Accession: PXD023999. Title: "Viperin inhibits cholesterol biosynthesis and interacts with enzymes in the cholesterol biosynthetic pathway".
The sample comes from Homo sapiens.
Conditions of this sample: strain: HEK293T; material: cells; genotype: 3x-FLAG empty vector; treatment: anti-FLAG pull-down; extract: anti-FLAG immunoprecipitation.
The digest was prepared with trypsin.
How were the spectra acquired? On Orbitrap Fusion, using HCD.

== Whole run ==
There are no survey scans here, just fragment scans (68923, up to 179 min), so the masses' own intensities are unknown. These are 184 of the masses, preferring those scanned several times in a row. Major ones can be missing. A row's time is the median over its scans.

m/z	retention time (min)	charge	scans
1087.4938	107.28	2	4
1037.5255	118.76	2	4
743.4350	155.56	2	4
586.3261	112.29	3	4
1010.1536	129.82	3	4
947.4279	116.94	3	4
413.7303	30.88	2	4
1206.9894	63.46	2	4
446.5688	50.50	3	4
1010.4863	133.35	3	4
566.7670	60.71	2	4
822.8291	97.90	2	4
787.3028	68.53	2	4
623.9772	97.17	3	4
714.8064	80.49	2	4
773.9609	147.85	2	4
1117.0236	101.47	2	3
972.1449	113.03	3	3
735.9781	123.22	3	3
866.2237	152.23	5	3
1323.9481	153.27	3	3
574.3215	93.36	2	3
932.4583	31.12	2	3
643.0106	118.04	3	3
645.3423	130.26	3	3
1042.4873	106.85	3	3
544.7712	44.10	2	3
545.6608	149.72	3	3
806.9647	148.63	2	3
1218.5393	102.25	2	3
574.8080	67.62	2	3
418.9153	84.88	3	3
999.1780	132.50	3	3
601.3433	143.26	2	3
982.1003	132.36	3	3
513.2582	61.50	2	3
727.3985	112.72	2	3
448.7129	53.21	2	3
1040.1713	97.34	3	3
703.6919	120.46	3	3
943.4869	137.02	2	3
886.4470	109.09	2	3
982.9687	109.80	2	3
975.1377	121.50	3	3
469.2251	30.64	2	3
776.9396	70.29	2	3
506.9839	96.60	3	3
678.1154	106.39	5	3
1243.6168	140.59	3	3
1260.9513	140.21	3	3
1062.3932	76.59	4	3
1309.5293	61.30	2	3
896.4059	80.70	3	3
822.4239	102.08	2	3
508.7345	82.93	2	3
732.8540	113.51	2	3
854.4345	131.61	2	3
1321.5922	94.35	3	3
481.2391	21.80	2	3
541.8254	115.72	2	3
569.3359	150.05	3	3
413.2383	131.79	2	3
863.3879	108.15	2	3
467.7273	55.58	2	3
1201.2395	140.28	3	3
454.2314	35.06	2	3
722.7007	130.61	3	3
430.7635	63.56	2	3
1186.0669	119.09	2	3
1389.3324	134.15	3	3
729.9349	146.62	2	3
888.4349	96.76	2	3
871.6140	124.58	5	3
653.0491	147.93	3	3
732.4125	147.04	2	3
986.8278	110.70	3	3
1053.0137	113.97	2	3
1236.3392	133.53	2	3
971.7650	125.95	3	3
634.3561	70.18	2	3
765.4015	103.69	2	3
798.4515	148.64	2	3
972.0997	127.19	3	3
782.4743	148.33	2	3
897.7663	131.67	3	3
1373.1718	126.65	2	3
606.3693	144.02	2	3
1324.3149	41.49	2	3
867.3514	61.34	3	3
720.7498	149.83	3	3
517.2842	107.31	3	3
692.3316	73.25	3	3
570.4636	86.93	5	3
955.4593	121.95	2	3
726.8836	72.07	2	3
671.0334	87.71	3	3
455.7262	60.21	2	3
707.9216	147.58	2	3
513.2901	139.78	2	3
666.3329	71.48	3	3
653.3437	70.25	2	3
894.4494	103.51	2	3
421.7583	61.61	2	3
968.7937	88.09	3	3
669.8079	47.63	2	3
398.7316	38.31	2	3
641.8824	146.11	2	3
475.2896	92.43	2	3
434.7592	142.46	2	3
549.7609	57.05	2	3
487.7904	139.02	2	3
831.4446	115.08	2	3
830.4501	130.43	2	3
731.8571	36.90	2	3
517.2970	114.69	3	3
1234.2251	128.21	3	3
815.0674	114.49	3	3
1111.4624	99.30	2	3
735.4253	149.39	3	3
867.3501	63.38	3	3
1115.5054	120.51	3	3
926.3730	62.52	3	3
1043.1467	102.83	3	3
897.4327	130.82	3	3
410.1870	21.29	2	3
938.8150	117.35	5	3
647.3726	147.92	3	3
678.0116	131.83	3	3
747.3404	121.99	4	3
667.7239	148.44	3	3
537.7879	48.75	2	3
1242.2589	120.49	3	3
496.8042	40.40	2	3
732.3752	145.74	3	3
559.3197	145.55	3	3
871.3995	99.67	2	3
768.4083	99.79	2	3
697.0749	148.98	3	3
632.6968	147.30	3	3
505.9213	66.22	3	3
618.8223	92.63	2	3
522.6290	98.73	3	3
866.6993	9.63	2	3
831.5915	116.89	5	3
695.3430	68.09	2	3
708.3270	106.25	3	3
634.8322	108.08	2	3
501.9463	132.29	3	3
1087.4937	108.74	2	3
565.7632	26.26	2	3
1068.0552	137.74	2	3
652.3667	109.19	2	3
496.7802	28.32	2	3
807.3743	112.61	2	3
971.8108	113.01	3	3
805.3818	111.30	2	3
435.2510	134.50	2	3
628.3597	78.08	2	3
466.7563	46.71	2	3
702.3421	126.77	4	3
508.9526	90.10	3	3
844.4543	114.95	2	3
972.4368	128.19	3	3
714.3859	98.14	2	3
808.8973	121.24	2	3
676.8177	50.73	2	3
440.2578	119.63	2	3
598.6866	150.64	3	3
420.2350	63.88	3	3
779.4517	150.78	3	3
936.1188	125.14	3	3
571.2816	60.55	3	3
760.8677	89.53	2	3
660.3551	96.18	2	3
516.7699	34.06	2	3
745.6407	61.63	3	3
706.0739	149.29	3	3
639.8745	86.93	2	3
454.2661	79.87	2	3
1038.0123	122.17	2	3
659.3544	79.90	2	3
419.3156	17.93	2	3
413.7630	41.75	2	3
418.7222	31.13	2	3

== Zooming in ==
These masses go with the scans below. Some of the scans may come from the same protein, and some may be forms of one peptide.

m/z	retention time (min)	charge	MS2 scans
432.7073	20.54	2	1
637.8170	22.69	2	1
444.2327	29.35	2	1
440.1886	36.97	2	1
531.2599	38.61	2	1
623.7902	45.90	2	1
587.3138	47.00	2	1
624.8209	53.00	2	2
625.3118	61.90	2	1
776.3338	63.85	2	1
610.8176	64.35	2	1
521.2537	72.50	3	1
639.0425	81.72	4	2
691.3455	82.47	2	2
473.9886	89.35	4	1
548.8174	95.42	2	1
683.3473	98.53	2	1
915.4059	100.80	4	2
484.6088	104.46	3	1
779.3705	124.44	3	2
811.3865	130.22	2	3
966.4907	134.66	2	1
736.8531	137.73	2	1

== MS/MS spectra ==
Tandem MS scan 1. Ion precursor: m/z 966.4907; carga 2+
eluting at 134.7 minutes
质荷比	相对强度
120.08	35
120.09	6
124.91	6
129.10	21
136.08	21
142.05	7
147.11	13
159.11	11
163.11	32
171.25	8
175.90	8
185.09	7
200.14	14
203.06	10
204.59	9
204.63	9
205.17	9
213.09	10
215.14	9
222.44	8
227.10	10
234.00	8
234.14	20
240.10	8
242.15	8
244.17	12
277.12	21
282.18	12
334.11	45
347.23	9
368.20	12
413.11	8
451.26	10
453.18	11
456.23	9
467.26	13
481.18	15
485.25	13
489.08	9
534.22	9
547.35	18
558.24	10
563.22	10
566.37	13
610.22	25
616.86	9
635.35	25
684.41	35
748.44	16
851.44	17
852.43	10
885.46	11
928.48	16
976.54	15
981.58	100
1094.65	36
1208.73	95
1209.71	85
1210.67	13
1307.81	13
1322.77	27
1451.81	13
Fragment annotation:
- Imm-F, 120.08
- y1-H2O, 129.10
- y1, 147.11
- b2, 203.06
- y2, 234.14
- b3, 334.11
- y3, 347.23
- int HSII, 451.26
- a4, 453.18
- b4, 481.18
- y5, 547.35
- b5, 610.22
- int PTVHSI, 635.35
- y6, 684.41
- y9, 981.58
- y10, 1094.65
- y12, 1322.77
- y13, 1451.81
Proposed sequence: SDMFELDLPTVHSIISK [99%]

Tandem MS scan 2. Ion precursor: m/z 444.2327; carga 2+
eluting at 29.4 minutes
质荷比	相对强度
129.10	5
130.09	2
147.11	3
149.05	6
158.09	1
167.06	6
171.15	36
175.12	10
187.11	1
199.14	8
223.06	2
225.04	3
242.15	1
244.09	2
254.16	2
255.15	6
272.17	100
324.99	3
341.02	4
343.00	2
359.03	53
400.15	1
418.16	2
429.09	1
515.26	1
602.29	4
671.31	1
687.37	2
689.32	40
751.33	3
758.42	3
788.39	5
Fragment annotation:
- y1-NH3, 158.09
- a2, 171.15
- y1, 175.12
- int VS, 187.11
- b2, 199.14
- int QD, 244.09
- y2-H2O, 254.16
- y2-NH3, 255.15
- y2, 272.17
- int SSQD, 418.16
- y4, 515.26
- y5, 602.29
- y6-H2O, 671.31
- y6, 689.32
- y7, 788.39
Proposed sequence: VVSSQDPR [99%]

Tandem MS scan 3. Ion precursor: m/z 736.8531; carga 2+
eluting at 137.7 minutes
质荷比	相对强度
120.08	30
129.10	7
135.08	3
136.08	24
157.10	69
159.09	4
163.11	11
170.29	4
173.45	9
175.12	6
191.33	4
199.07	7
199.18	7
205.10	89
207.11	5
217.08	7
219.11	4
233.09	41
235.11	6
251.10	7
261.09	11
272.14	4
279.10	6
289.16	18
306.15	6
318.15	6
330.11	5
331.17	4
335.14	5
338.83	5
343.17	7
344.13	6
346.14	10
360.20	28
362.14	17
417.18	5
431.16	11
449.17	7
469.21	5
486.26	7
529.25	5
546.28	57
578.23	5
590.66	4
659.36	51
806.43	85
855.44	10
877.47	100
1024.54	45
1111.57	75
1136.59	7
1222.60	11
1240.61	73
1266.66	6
Fragment annotation:
- Imm-F, 120.08
- Imm-W, 159.09
- y1, 175.12
- int ES-H2O, 199.07
- a2, 205.10
- int SF-CO, 207.11
- int ES, 217.08
- int FA, 219.11
- b2, 233.09
- int SF, 235.11
- int ME, 261.09
- y3-NH3, 272.14
- y3, 289.16
- int SFA, 306.15
- y4-NH3, 343.17
- b3-H2O, 344.13
- y4, 360.20
- b3, 362.14
- b4-H2O, 431.16
- b4, 449.17
- y5-NH3, 529.25
- y5, 546.28
- b5-H2O, 578.23
- y6, 659.36
- y7, 806.43
- y8, 877.47
- y9, 1024.54
- y10, 1111.57
- y11-H2O, 1222.60
- y11, 1240.61
Proposed sequence: TMESFAFLWAGGR [99%]

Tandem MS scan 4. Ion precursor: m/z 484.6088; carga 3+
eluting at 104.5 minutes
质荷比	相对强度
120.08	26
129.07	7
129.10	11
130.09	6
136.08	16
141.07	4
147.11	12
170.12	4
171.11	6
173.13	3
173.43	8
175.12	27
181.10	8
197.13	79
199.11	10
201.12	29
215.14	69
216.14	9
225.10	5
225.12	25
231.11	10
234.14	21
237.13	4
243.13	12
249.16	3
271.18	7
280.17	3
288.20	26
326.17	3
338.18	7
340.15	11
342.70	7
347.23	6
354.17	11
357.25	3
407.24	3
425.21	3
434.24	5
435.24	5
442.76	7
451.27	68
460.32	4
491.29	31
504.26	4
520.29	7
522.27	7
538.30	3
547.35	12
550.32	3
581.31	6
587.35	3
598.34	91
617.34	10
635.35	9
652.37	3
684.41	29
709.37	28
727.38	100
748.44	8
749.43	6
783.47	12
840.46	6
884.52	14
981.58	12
Relative to scan 1, this peptide measures about 480.16 Da lighter. Shared peaks include that scan's y1, y2, y3, y5, y6 and y9.
Fragment annotation:
- y1-H2O, 129.10
- y1-NH3, 130.09
- y1, 147.11
- a2, 215.14
- y2-H2O, 216.14
- b2-H2O, 225.12
- y2, 234.14
- b2, 243.13
- int DLP, 326.17
- int TVH, 338.18
- b3-H2O, 340.15
- y6 2+, 342.70
- y3, 347.23
- int PTVH, 435.24
- y8 2+, 442.76
- int HSII, 451.27
- y4, 460.32
- y9 2+, 491.29
- int PTVHS, 522.27
- y5, 547.35
- int PTVHSI, 635.35
- y6, 684.41
- y7, 783.47
- y8, 884.52
- y9, 981.58
Proposed sequence: ELDLPTVHSIISK [99%]

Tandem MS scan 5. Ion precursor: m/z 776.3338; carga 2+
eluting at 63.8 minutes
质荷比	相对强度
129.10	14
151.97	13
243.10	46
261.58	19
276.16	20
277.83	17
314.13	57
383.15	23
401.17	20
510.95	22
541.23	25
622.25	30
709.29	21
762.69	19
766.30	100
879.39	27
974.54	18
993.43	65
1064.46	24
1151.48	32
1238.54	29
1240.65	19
Fragment annotation:
- y1-H2O, 129.10
- b2, 243.10
- y2, 276.16
- b3, 314.13
- b4-H2O, 383.15
- b4, 401.17
- b6-H2O, 541.23
- y5, 622.25
- y6, 709.29
- y7, 766.30
- y8, 879.39
- y9, 993.43
- y10, 1064.46
- y11, 1151.48
- y12, 1238.54
Proposed sequence: [Acetyl]-AEASSANLGSGC[Carbamidomethyl]EEK [99%]

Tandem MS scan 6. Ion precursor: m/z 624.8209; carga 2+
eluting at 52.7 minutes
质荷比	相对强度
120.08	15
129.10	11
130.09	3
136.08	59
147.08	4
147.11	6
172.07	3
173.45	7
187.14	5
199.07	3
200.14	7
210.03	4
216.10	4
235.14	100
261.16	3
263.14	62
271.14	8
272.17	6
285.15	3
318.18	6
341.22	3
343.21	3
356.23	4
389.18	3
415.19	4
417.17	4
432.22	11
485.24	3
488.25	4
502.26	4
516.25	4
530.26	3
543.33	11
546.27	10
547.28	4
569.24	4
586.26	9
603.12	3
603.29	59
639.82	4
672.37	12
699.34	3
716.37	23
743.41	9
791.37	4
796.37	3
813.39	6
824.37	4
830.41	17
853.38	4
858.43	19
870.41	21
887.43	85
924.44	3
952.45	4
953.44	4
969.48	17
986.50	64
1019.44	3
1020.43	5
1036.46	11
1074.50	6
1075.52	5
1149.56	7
Fragment annotation:
- y1-H2O, 129.10
- y1-NH3, 130.09
- Imm-Y, 136.08
- y1, 147.11
- int GN, 172.07
- a2, 235.14
- y2, 261.16
- b2, 263.14
- int VGN, 271.14
- int GNL, 285.15
- y3, 318.18
- y4-NH3, 415.19
- y4, 432.22
- y10-NH3 2+, 485.24
- b5-NH3, 516.25
- y5, 546.27
- y6-NH3, 586.26
- y6, 603.29
- y7-NH3, 699.34
- y7, 716.37
- y8-NH3, 813.39
- y8, 830.41
- y9-NH3, 870.41
- y9, 887.43
- y10-NH3, 969.48
- y10, 986.50
- y11, 1149.56
Proposed sequence: VYVGNLGNNGNK [99%]

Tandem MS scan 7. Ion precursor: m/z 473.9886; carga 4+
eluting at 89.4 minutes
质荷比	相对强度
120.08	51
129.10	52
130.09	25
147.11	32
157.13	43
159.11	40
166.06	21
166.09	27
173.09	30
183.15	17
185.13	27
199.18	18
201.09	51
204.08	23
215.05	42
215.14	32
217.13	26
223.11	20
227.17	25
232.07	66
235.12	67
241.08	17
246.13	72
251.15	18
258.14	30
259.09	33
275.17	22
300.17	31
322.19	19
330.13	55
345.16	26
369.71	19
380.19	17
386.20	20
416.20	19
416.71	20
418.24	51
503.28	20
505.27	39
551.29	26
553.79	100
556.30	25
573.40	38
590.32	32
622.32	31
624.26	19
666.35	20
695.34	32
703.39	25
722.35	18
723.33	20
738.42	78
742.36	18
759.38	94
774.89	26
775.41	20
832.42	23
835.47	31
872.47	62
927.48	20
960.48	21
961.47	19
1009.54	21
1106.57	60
Fragment annotation:
- Imm-F, 120.08
- y1-H2O, 129.10
- y1-NH3, 130.09
- y1, 147.11
- a2, 204.08
- b2, 232.07
- y2-NH3, 258.14
- y2, 275.17
- int IHA, 322.19
- int AEE, 330.13
- b3, 345.16
- y6 2+, 380.19
- y3-H2O, 386.20
- b4, 416.20
- y8 2+, 505.27
- y4, 551.29
- y9 2+, 553.79
- int PHIHA, 556.30
- y5, 622.32
- y11-NH3 2+, 666.35
- y6-NH3, 742.36
- y6, 759.38
- y13 2+, 774.89
- y7, 872.47
- y8, 1009.54
- y9, 1106.57
Proposed sequence: AC[Carbamidomethyl]LAEELPHIHAFEQK [99%]

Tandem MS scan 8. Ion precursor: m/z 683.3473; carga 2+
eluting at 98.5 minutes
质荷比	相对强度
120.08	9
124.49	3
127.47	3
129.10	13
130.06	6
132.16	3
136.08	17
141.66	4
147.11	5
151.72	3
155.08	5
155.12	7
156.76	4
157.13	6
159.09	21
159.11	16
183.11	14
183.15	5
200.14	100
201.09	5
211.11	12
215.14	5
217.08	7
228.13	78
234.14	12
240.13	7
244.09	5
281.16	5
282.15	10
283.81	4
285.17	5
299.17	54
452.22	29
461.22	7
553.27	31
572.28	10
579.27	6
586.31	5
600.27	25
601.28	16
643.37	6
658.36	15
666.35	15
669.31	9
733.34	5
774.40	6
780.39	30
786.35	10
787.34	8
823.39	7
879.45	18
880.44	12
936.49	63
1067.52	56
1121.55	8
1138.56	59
Fragment annotation:
- y1-H2O, 129.10
- y1, 147.11
- a2, 200.14
- b2-NH3, 211.11
- int LT, 215.14
- b2, 228.13
- y2, 234.14
- b3-H2O, 281.16
- b3-NH3, 282.15
- b3, 299.17
- y4, 452.22
- y5, 553.27
- y6, 666.35
- y7, 780.39
- y9, 936.49
- y10, 1067.52
- y11, 1138.56
Proposed sequence: NLAMGVNLTSMSK [99%]

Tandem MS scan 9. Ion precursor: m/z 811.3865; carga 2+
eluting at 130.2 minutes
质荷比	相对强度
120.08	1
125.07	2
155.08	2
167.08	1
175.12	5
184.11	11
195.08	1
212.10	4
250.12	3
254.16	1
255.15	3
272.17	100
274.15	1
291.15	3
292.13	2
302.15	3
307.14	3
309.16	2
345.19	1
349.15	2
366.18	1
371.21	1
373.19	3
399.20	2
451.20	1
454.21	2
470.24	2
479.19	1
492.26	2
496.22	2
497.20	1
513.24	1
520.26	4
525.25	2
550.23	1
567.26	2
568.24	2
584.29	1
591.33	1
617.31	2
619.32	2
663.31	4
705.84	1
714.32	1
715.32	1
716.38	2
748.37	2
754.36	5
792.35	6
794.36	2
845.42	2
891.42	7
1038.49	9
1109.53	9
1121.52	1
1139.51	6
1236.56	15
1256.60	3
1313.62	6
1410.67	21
Fragment annotation:
- Imm-F, 120.08
- int PG, 155.08
- y1, 175.12
- a2, 184.11
- b2-NH3, 195.08
- b2, 212.10
- y2-H2O, 254.16
- y2-NH3, 255.15
- y2, 272.17
- b3-H2O, 291.15
- b3-NH3, 292.13
- int PGF, 302.15
- b3, 309.16
- b4-NH3, 349.15
- b4, 366.18
- int PGFA, 373.19
- int PPGF, 399.20
- int PPGFA, 470.24
- b5-NH3, 496.22
- b5, 513.24
- int PGFAF, 520.26
- b6-NH3, 567.26
- b6, 584.29
- int PPGFAF, 617.31
- int PGFAFV, 619.32
- y5, 663.31
- y12 2+, 705.84
- b7-NH3, 714.32
- y13 2+, 754.36
- y6, 792.35
- y7, 891.42
- y8, 1038.49
- y9, 1109.53
- y10, 1256.60
- y11, 1313.62
- y12, 1410.67
Proposed sequence: NPPGFAFVEFEDPR [99%]

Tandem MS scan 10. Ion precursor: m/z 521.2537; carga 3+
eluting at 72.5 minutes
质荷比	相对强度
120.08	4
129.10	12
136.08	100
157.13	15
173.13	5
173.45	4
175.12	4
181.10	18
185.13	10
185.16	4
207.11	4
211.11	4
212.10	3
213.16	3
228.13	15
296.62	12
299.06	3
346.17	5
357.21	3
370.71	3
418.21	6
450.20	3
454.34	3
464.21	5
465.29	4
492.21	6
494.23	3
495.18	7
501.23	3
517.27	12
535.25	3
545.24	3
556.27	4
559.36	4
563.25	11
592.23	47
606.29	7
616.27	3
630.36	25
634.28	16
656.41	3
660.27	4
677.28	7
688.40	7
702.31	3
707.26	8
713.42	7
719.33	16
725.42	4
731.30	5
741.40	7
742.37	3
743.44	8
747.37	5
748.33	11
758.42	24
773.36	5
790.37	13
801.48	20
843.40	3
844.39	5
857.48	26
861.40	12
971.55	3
Fragment annotation:
- Imm-F, 120.08
- y1-H2O, 129.10
- Imm-Y, 136.08
- b2, 211.11
- b7-NH3, 702.31
- b7, 719.33
- b8-NH3, 773.36
- b8, 790.37
- y7, 843.40
Proposed sequence: [Gln->pyro-Glu]-QVSNGHIAYFPAM[Oxidation]K [60%]
Probable second peptide in the scan: AIVQLVNER, 2+, precursor 521.31. Ions: y1 175.12, b2 185.13, y3 418.21, y4 517.27, y5 630.36, y6 758.42, y7 857.48

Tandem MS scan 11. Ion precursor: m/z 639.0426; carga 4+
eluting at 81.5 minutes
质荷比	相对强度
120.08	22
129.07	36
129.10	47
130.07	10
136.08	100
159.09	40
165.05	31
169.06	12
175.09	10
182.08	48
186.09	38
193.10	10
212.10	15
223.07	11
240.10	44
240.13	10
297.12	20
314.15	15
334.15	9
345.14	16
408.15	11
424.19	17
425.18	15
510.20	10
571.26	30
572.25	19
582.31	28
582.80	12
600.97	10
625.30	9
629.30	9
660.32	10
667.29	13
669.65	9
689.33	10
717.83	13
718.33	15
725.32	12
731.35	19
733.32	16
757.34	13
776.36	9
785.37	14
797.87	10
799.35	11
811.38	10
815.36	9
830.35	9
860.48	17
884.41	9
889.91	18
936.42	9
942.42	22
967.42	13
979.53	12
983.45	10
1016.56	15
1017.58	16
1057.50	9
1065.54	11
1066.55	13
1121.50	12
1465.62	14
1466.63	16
Fragment annotation:
- Imm-F, 120.08
- Imm-Y, 136.08
- Imm-W, 159.09
- y1, 182.08
- int QG, 186.09
- b2-NH3, 240.10
- b3-NH3, 297.12
- b3, 314.15
- int FW, 334.15
- y2, 345.14
- b4-H2O, 424.19
- b4-NH3, 425.18
- b5-H2O, 571.26
- b5-NH3, 572.25
- y5, 667.29
- y11 2+, 733.32
- b6-H2O, 757.34
- b13-NH3 2+, 785.37
- int PWSQHY, 799.35
- b7-NH3, 815.36
- y6, 830.35
- y14 2+, 889.91
- b8-H2O, 942.42
- y7, 967.42
- y11, 1465.62
- y11 isotope, 1466.63
Proposed sequence: QQGQFWGQKPWSQHYHQGYY [90%]

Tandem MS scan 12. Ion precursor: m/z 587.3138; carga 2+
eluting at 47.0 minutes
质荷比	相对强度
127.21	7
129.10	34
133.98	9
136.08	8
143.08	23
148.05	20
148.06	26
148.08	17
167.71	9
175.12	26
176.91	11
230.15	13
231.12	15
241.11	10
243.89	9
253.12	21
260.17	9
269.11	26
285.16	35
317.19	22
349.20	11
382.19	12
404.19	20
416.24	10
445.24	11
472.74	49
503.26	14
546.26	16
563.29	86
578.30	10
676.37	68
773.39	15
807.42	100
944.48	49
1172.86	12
Fragment annotation:
- y1, 175.12
- b2, 230.15
- int HM-CO, 241.11
- int HM, 269.11
- b3-H2O, 349.20
- int HML, 382.19
- y8 2+, 472.74
- y5-NH3, 546.26
- y5, 563.29
- y6, 676.37
- y7, 807.42
- y8, 944.48
Proposed sequence: TKHMLPSGFR [99%]

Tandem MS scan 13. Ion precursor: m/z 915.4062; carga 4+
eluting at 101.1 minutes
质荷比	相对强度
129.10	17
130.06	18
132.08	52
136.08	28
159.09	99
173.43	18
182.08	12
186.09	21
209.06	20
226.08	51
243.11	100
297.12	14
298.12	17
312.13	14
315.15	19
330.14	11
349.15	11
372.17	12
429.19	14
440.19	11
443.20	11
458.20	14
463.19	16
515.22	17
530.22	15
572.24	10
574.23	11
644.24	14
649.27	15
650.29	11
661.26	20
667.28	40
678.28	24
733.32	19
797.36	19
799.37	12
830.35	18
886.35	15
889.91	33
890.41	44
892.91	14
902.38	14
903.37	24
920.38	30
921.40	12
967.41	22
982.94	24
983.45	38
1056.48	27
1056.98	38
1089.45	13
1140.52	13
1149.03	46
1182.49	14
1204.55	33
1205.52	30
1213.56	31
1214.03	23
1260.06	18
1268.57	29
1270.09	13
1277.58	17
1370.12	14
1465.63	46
Relative to scan 11, the neutral mass is about 1105.45 Da heavier. The peaks in common include scan 11's y1, y5, y6, y7, y11, y11 2+ and y14 2+.
Fragment annotation:
- Imm-Y, 136.08
- Imm-W, 159.09
- y1, 182.08
- int QG, 186.09
- b2-NH3, 226.08
- b2, 243.11
- b3-H2O, 312.13
- int QW, 315.15
- b3, 330.14
- int QGY, 349.15
- int NQW, 429.19
- b4-H2O, 440.19
- int QWQ, 443.20
- b4, 458.20
- int QGYN, 463.19
- b5, 515.22
- y4, 530.22
- a6, 650.29
- b6-NH3, 661.26
- y5, 667.28
- b6, 678.28
- y11 2+, 733.32
- y12 2+, 797.36
- y6, 830.35
- y14 2+, 889.91
- y14 2+ isotope, 890.41
- b8-H2O, 902.38
- b8-NH3, 903.37
- b8, 920.38
- y7, 967.41
- y15 2+, 982.94
- y15 2+ isotope, 983.45
- y16 2+, 1056.48
- y16 2+ isotope, 1056.98
- b9-NH3, 1089.45
- y18-NH3 2+, 1140.52
- y18 2+, 1149.03
- y9, 1182.49
- y19-NH3 2+, 1204.55
- y20-NH3 2+, 1268.57
- y21 2+, 1370.12
- y11, 1465.63
Proposed sequence: NQSQGYNQWQQGQFWGQKPWSQHYHQGYY [99%]

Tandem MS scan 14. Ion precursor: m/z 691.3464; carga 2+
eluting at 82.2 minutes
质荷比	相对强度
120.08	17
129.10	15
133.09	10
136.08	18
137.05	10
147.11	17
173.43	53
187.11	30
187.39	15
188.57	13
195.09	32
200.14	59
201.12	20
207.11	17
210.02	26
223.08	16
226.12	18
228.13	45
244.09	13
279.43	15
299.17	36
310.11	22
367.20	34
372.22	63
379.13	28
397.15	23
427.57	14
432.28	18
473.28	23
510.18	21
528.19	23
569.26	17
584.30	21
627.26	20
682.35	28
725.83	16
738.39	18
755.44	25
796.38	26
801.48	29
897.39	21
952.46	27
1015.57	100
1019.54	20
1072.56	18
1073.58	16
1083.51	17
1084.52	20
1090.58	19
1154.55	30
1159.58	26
Against scan 8, the neutral mass is about 16.00 Da heavier. Recurring here: that scan's b2, b3 and y1. Shifted by that mass: that scan's y5 to 569.26, y6 to 682.35, y7 to 796.38, y9 to 952.46, y10 to 1083.51.
Fragment annotation:
- y1-H2O, 129.10
- y1, 147.11
- a2, 200.14
- b2, 228.13
- b3, 299.17
- y5, 569.26
- y6, 682.35
- y7, 796.38
- y9, 952.46
- y10, 1083.51
- y10 isotope, 1084.52
- y11, 1154.55
Proposed sequence: NLAMGVNLTSM[Oxidation]SK [99%]

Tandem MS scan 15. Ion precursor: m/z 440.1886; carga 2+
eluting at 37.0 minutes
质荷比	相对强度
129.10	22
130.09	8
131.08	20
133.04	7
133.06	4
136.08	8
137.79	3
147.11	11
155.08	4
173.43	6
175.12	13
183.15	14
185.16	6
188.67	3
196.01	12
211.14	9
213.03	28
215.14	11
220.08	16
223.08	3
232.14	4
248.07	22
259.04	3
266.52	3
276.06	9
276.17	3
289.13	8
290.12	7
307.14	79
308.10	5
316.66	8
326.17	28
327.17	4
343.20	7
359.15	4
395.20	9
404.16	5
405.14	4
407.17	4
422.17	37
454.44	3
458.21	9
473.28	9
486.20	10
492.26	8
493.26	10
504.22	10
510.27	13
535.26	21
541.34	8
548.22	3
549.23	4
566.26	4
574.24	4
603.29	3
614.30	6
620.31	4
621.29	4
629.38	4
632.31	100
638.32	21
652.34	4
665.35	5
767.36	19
Fragment annotation:
- y1-H2O, 129.10
- y1-NH3, 130.09
- Imm-C(cam), 133.04
- y1, 147.11
- int PL-CO, 183.15
- int PL, 211.14
- a2, 220.08
- b2, 248.07
- int DC[Carbamidomethyl], 276.06
- y2-H2O, 289.13
- y2-NH3, 290.12
- y2, 307.14
- y5 2+, 316.66
- int PLD, 326.17
- y3-H2O, 404.16
- y3-NH3, 405.14
- y3, 422.17
- b4, 458.21
- int C[Carbamidomethyl]PLD, 486.20
- y4, 535.26
- y5-H2O, 614.30
- y5, 632.31
Proposed sequence: SC[Carbamidomethyl]PLDC[Carbamidomethyl]K [99%]

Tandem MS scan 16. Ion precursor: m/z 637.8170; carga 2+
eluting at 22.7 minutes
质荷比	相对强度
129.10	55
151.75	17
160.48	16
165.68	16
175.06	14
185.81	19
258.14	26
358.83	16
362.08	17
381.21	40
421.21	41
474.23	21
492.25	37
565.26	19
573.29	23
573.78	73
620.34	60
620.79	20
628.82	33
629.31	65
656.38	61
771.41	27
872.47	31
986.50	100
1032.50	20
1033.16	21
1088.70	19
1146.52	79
Fragment annotation:
- y1-H2O, 129.10
- y10-NH3 2+, 565.26
- y10 2+, 573.78
- parent-H2O 2+, 628.82
- parent-NH3 2+, 629.31
- y6, 656.38
- y7, 771.41
- y8, 872.47
- y9, 986.50
- y10, 1146.52
Proposed sequence: KC[Carbamidomethyl]NTDQAGRPK [99%]

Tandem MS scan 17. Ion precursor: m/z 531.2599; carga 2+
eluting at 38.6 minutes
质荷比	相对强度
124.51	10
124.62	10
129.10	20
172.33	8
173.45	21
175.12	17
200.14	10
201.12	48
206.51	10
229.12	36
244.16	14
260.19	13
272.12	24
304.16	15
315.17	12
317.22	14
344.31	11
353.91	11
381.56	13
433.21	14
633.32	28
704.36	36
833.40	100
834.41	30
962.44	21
Fragment annotation:
- y1, 175.12
- a2, 201.12
- b2, 229.12
- y2, 304.16
- y3, 433.21
- y5, 633.32
- y6, 704.36
- y7, 833.40
- y8, 962.44
Proposed sequence: VEEATVEER [99%]

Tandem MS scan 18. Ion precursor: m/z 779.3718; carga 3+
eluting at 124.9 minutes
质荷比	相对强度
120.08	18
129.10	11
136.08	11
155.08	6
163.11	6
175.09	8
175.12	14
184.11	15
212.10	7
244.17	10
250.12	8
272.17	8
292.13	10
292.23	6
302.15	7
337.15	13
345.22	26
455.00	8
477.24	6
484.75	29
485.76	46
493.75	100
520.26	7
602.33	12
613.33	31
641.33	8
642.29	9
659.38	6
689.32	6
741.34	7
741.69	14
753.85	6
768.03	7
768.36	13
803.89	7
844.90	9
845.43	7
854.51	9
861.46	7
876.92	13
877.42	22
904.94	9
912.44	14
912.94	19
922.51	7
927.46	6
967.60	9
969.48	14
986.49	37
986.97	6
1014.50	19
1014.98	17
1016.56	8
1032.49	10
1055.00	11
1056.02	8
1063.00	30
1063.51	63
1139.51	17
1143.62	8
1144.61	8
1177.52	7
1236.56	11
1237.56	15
Fragment annotation:
- Imm-F, 120.08
- y1, 175.12
- a2, 184.11
- b2, 212.10
- b3-NH3, 292.13
- int PGF, 302.15
- y3, 345.22
- y9-H2O 2+, 484.75
- y9 2+, 493.75
- int PGFAF, 520.26
- y6, 602.33
- y12 2+, 689.32
- y13 2+, 753.85
- y15 2+, 876.92
- y15 2+ isotope, 877.42
- y16 2+, 912.44
- y16 2+ isotope, 912.94
- y9-NH3, 969.48
- y9, 986.49
- y19 2+, 1063.00
- y19 2+ isotope, 1063.51
Proposed sequence: NPPGFAFVEFEDP[Oxidation]RDAADAVR [40%]

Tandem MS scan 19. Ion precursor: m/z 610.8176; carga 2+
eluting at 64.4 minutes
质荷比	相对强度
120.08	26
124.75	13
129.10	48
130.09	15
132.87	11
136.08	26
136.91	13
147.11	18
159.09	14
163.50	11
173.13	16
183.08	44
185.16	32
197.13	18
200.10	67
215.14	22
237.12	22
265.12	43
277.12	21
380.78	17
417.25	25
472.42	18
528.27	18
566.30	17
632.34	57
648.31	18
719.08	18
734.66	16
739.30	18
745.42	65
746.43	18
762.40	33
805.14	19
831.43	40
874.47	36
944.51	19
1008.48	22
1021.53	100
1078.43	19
Fragment annotation:
- Imm-F, 120.08
- y1-H2O, 129.10
- y1-NH3, 130.09
- y1, 147.11
- b2-NH3, 183.08
- b2, 200.10
- int FE, 277.12
- y4, 417.25
- y5-NH3, 528.27
- y10-H2O 2+, 566.30
- y6, 632.34
- y7, 745.42
- y8, 874.47
- y9, 1021.53
Proposed sequence: AQFELSQGNVK [99%]

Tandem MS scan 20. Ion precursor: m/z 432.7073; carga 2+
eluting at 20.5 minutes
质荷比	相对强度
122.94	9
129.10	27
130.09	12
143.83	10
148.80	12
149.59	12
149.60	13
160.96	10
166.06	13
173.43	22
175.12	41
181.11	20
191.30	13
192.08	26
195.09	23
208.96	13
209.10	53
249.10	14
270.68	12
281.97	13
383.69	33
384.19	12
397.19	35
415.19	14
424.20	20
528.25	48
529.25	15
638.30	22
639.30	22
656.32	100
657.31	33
Fragment annotation:
- y1, 175.12
- a2, 181.11
- b2, 209.10
- y6 2+, 397.19
- b4, 424.20
- y4, 528.25
- y5-H2O, 638.30
- y5-NH3, 639.30
- y5, 656.32
Proposed sequence: AHQSHER [99%]

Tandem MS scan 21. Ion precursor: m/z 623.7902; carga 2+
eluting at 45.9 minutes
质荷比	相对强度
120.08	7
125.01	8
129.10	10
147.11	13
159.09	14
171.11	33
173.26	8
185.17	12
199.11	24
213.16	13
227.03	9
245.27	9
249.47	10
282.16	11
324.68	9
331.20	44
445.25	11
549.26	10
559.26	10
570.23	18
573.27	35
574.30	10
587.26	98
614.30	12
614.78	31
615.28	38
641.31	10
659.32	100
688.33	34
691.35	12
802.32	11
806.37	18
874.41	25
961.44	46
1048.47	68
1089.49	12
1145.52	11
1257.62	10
Fragment annotation:
- y1-H2O, 129.10
- y1, 147.11
- Imm-W, 159.09
- a2, 171.11
- b2, 199.11
- y3, 331.20
- y4, 445.25
- b5, 559.26
- y10 2+, 573.27
- parent-H2O 2+, 614.78
- parent-NH3 2+, 615.28
- y6, 688.33
- b7, 802.32
- y7, 874.41
- y8, 961.44
- y9, 1048.47
- y10, 1145.52
Proposed sequence: TPSSWNENPSK [99%]

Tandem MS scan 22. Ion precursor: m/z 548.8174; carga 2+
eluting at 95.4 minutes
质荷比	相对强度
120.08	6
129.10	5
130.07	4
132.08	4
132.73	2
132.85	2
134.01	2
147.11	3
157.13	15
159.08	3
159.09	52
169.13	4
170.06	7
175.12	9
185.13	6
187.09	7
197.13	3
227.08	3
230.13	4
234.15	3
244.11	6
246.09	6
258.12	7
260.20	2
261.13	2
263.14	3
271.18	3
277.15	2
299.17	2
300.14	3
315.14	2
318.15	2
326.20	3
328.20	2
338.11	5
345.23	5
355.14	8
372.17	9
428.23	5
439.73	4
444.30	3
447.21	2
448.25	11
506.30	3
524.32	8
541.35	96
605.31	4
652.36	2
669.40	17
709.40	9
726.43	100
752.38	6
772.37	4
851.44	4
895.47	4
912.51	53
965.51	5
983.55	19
Fragment annotation:
- a2, 157.13
- Imm-W, 159.09
- int PV-CO, 169.13
- y1, 175.12
- b2, 185.13
- int PV, 197.13
- int AW-CO, 230.13
- int WG, 244.11
- int AW, 258.12
- y5 2+, 271.18
- int AWG, 315.14
- y3-NH3, 328.20
- y3, 345.23
- int WGQ, 372.17
- b4, 428.23
- y4, 444.30
- y8-NH3 2+, 448.25
- y5-NH3, 524.32
- y5, 541.35
- y6, 669.40
- y7-NH3, 709.40
- y7, 726.43
- y8-NH3, 895.47
- y8, 912.51
- y9, 983.55
Proposed sequence: LAWGQPVGLR [99%]

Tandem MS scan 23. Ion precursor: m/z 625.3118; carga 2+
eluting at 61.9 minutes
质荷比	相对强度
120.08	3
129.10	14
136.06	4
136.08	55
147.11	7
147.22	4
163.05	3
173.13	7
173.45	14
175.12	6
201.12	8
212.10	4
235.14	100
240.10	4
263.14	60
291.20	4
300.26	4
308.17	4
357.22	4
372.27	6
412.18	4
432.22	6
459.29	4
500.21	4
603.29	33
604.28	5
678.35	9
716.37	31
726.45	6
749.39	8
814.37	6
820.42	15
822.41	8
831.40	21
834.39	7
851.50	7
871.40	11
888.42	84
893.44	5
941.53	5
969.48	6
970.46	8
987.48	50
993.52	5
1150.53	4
Compared with scan 6, this peptide measures about 0.98 Da heavier. The peaks in common include that scan's b2, y1, y4, y6 and y7. Shifted by that mass: scan 6's y8 to 831.40, y9 to 888.42, y10 to 987.48.
Fragment annotation:
- y1-H2O, 129.10
- Imm-Y, 136.08
- y1, 147.11
- a2, 235.14
- b2, 263.14
- y4, 432.22
- y6, 603.29
- y7, 716.37
- y8-NH3, 814.37
- y8, 831.40
- y9-NH3, 871.40
- y9, 888.42
- y10-NH3, 970.46
- y10, 987.48
Proposed sequence: VYVGN[Deamidated]LGNNGNK [99%]

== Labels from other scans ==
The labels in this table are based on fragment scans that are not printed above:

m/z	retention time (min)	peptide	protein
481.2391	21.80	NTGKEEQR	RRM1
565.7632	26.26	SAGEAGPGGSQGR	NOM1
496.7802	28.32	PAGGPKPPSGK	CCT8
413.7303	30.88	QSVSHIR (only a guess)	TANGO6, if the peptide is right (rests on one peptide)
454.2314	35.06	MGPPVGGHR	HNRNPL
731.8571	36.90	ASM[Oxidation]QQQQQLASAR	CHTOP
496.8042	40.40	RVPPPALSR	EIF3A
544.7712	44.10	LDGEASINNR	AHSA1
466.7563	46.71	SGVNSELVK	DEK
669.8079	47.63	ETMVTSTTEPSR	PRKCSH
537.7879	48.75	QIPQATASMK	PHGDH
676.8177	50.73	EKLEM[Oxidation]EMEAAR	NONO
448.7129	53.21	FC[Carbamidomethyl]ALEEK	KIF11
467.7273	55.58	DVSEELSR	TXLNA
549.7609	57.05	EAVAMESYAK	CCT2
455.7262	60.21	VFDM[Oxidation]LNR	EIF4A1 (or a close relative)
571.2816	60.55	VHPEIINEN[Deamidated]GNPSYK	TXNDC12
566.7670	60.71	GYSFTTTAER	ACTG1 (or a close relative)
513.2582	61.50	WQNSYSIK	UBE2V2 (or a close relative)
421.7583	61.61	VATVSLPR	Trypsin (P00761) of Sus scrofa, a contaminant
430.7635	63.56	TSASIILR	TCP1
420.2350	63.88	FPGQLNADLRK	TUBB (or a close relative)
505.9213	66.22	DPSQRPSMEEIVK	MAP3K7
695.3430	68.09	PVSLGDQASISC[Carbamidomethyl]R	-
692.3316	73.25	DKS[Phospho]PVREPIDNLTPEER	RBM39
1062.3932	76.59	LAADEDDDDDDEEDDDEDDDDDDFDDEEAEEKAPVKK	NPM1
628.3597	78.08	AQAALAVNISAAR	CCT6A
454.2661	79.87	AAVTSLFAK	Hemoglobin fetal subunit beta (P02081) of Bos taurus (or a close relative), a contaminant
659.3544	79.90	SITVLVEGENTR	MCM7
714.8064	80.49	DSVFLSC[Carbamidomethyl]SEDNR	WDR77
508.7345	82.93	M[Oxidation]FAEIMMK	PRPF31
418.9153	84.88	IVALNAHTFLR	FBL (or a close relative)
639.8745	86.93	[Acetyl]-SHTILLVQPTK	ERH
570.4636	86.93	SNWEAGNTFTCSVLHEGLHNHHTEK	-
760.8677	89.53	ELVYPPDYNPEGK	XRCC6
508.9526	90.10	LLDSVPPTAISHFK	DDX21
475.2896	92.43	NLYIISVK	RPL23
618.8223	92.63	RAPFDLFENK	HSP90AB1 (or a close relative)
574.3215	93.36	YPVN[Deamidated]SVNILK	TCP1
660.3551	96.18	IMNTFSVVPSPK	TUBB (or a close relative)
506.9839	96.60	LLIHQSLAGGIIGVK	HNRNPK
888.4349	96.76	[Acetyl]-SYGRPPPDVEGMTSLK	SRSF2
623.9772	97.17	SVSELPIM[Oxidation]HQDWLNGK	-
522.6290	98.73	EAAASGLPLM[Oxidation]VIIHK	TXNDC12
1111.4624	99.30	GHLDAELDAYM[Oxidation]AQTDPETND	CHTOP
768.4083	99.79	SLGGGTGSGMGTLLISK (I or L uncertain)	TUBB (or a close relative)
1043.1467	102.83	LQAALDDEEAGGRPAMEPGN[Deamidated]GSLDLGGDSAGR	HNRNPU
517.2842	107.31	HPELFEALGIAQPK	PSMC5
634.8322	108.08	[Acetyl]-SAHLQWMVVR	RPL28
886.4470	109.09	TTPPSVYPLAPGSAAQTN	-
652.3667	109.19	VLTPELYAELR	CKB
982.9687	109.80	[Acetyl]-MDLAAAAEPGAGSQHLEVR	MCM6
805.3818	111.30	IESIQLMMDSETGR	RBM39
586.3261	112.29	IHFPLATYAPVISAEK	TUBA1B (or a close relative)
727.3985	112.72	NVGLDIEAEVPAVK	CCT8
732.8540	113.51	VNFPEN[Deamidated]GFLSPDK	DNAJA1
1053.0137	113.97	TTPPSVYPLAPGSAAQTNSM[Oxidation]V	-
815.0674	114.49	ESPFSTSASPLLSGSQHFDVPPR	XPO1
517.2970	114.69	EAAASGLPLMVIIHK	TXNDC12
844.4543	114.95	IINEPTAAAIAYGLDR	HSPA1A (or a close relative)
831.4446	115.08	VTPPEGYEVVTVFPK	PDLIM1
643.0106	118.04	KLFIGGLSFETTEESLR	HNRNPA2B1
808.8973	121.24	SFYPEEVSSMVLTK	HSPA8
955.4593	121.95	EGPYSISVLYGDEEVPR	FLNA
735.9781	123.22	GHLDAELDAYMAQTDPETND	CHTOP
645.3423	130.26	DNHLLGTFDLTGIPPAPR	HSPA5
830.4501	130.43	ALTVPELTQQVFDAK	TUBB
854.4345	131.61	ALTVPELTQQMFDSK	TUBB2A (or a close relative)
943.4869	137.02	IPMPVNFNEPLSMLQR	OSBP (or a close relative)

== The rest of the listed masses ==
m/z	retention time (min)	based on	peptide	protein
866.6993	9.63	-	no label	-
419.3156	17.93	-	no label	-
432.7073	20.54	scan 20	AHQSHER	SIN3A
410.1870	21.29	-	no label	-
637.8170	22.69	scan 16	KC[Carbamidomethyl]NTDQAGRPK	MCM5
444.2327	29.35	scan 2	VVSSQDPR	SPOUT1
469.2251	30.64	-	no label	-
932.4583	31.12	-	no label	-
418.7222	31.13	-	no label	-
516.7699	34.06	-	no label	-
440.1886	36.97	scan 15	SC[Carbamidomethyl]PLDC[Carbamidomethyl]K	SRSF3
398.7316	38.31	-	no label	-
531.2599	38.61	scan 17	VEEATVEER	MAP7
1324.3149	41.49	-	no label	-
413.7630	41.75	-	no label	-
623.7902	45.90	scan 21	TPSSWNENPSK	TNRC6B
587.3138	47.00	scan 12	TKHMLPSGFR	RPL32
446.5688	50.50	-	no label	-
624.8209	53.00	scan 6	VYVGNLGNNGNK	SRSF3
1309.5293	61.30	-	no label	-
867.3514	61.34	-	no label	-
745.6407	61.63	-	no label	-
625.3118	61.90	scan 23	VYVGN[Deamidated]LGNNGNK	SRSF3
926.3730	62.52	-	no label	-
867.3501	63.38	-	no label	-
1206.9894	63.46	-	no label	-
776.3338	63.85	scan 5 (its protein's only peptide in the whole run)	[Acetyl]-AEASSANLGSGC[Carbamidomethyl]EEK	PMF1 (rests on one peptide)
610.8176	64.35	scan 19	AQFELSQGNVK	TTK
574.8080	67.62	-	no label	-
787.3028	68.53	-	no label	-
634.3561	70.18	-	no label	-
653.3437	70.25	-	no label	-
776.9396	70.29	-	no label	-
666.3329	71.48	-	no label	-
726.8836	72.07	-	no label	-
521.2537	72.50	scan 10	[Gln->pyro-Glu]-QVSNGHIAYFPAM[Oxidation]K (uncertain)	NCKAP1, if the peptide is right
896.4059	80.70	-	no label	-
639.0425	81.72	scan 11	QQGQFWGQKPWSQHYHQGYY	HNRNPU
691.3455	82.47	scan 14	NLAMGVNLTSM[Oxidation]SK	PCNA
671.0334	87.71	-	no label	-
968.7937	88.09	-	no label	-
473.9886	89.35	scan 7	AC[Carbamidomethyl]LAEELPHIHAFEQK	BOLA2
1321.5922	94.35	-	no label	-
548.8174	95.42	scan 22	LAWGQPVGLR	QARS1
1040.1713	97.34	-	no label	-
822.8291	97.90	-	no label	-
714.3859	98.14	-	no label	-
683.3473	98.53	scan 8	NLAMGVNLTSMSK	PCNA
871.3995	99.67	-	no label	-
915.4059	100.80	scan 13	NQSQGYNQWQQGQFWGQKPWSQHYHQGYY	HNRNPU
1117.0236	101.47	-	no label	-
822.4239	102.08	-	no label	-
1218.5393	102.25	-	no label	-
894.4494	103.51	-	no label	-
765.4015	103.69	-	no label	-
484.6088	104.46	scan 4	ELDLPTVHSIISK	EIF3C (or a close relative)
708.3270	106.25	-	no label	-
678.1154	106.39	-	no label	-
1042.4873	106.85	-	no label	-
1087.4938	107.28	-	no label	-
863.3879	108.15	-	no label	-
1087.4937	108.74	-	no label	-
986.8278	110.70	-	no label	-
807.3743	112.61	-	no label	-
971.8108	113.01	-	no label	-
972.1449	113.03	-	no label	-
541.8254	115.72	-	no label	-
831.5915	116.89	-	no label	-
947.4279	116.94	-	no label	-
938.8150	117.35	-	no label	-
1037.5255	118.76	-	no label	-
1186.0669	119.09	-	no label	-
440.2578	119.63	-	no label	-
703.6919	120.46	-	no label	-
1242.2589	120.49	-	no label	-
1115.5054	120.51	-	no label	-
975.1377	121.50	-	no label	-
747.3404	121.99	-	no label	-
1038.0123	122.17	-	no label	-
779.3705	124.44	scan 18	NPPGFAFVEFEDP[Oxidation]RDAADAVR (only a guess)	SRSF3, if the peptide is right
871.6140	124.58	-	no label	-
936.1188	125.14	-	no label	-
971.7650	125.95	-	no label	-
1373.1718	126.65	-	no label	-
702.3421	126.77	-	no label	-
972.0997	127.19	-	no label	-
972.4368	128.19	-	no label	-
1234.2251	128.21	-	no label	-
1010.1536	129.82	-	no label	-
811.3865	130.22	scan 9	NPPGFAFVEFEDPR	SRSF3 (or a close relative)
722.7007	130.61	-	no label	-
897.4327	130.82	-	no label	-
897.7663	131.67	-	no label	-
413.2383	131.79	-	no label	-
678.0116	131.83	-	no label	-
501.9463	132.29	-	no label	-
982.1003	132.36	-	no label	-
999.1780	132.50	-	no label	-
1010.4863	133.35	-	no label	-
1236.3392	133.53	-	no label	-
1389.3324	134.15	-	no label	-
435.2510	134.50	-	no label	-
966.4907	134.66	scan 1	SDMFELDLPTVHSIISK	EIF3C (or a close relative)
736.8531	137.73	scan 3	TMESFAFLWAGGR	HNRNPU
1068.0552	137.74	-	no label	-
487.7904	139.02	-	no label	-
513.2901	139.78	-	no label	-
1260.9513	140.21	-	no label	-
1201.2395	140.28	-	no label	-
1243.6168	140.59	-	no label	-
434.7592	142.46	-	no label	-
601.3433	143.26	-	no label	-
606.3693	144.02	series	likely an ethoxylated polymer, one of a series with steps of C2H4O	-
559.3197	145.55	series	likely an ethoxylated polymer, one of a series with steps of C2H4O	-
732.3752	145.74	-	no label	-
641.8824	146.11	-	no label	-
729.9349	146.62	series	likely an ethoxylated polymer, one of a series with steps of C2H4O	-
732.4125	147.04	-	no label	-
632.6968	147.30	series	likely an ethoxylated polymer, one of a series with steps of C2H4O	-
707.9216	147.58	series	likely an ethoxylated polymer, one of a series with steps of C2H4O	-
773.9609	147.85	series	likely an ethoxylated polymer, one of a series with steps of C2H4O	-
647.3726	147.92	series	likely an ethoxylated polymer, one of a series with steps of C2H4O	-
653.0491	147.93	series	likely an ethoxylated polymer, one of a series with steps of C2H4O	-
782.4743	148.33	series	likely an ethoxylated polymer, one of a series with steps of C2H4O	-
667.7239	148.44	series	likely an ethoxylated polymer, one of a series with steps of C2H4O	-
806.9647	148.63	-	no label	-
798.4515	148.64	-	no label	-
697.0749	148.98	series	likely an ethoxylated polymer, one of a series with steps of C2H4O	-
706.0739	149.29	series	likely an ethoxylated polymer, one of a series with steps of C2H4O	-
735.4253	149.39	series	likely an ethoxylated polymer, one of a series with steps of C2H4O	-
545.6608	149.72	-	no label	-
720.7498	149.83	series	likely an ethoxylated polymer, one of a series with steps of C2H4O	-
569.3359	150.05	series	likely an ethoxylated polymer, one of a series with steps of C2H4O	-
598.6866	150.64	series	likely an ethoxylated polymer, one of a series with steps of C2H4O	-
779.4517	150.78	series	likely an ethoxylated polymer, one of a series with steps of C2H4O	-
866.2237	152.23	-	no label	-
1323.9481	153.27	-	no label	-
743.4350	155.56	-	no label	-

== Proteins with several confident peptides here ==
- Scans 1 and 4: 2 peptides of Eukaryotic translation initiation factor 3 subunit C (EIF3C, Q99613). These scans cover residues 808-824 of its 913 residues. Each could also come from a close relative.
- Scans 3, 11 and 13: 3 peptides of Heterogeneous nuclear ribonucleoprotein U (HNRNPU, Q00839). These scans cover residues 312-324 and 797-825 of its 825 residues.
- Scans 6, 9, 15 and 23: 3 peptides of Serine/arginine-rich splicing factor 3 (SRSF3, P84103). These scans cover residues 5-23 and 44-57 of its 164 residues. 1 of the peptides could also come from a close relative. Scan 18 may belong here too.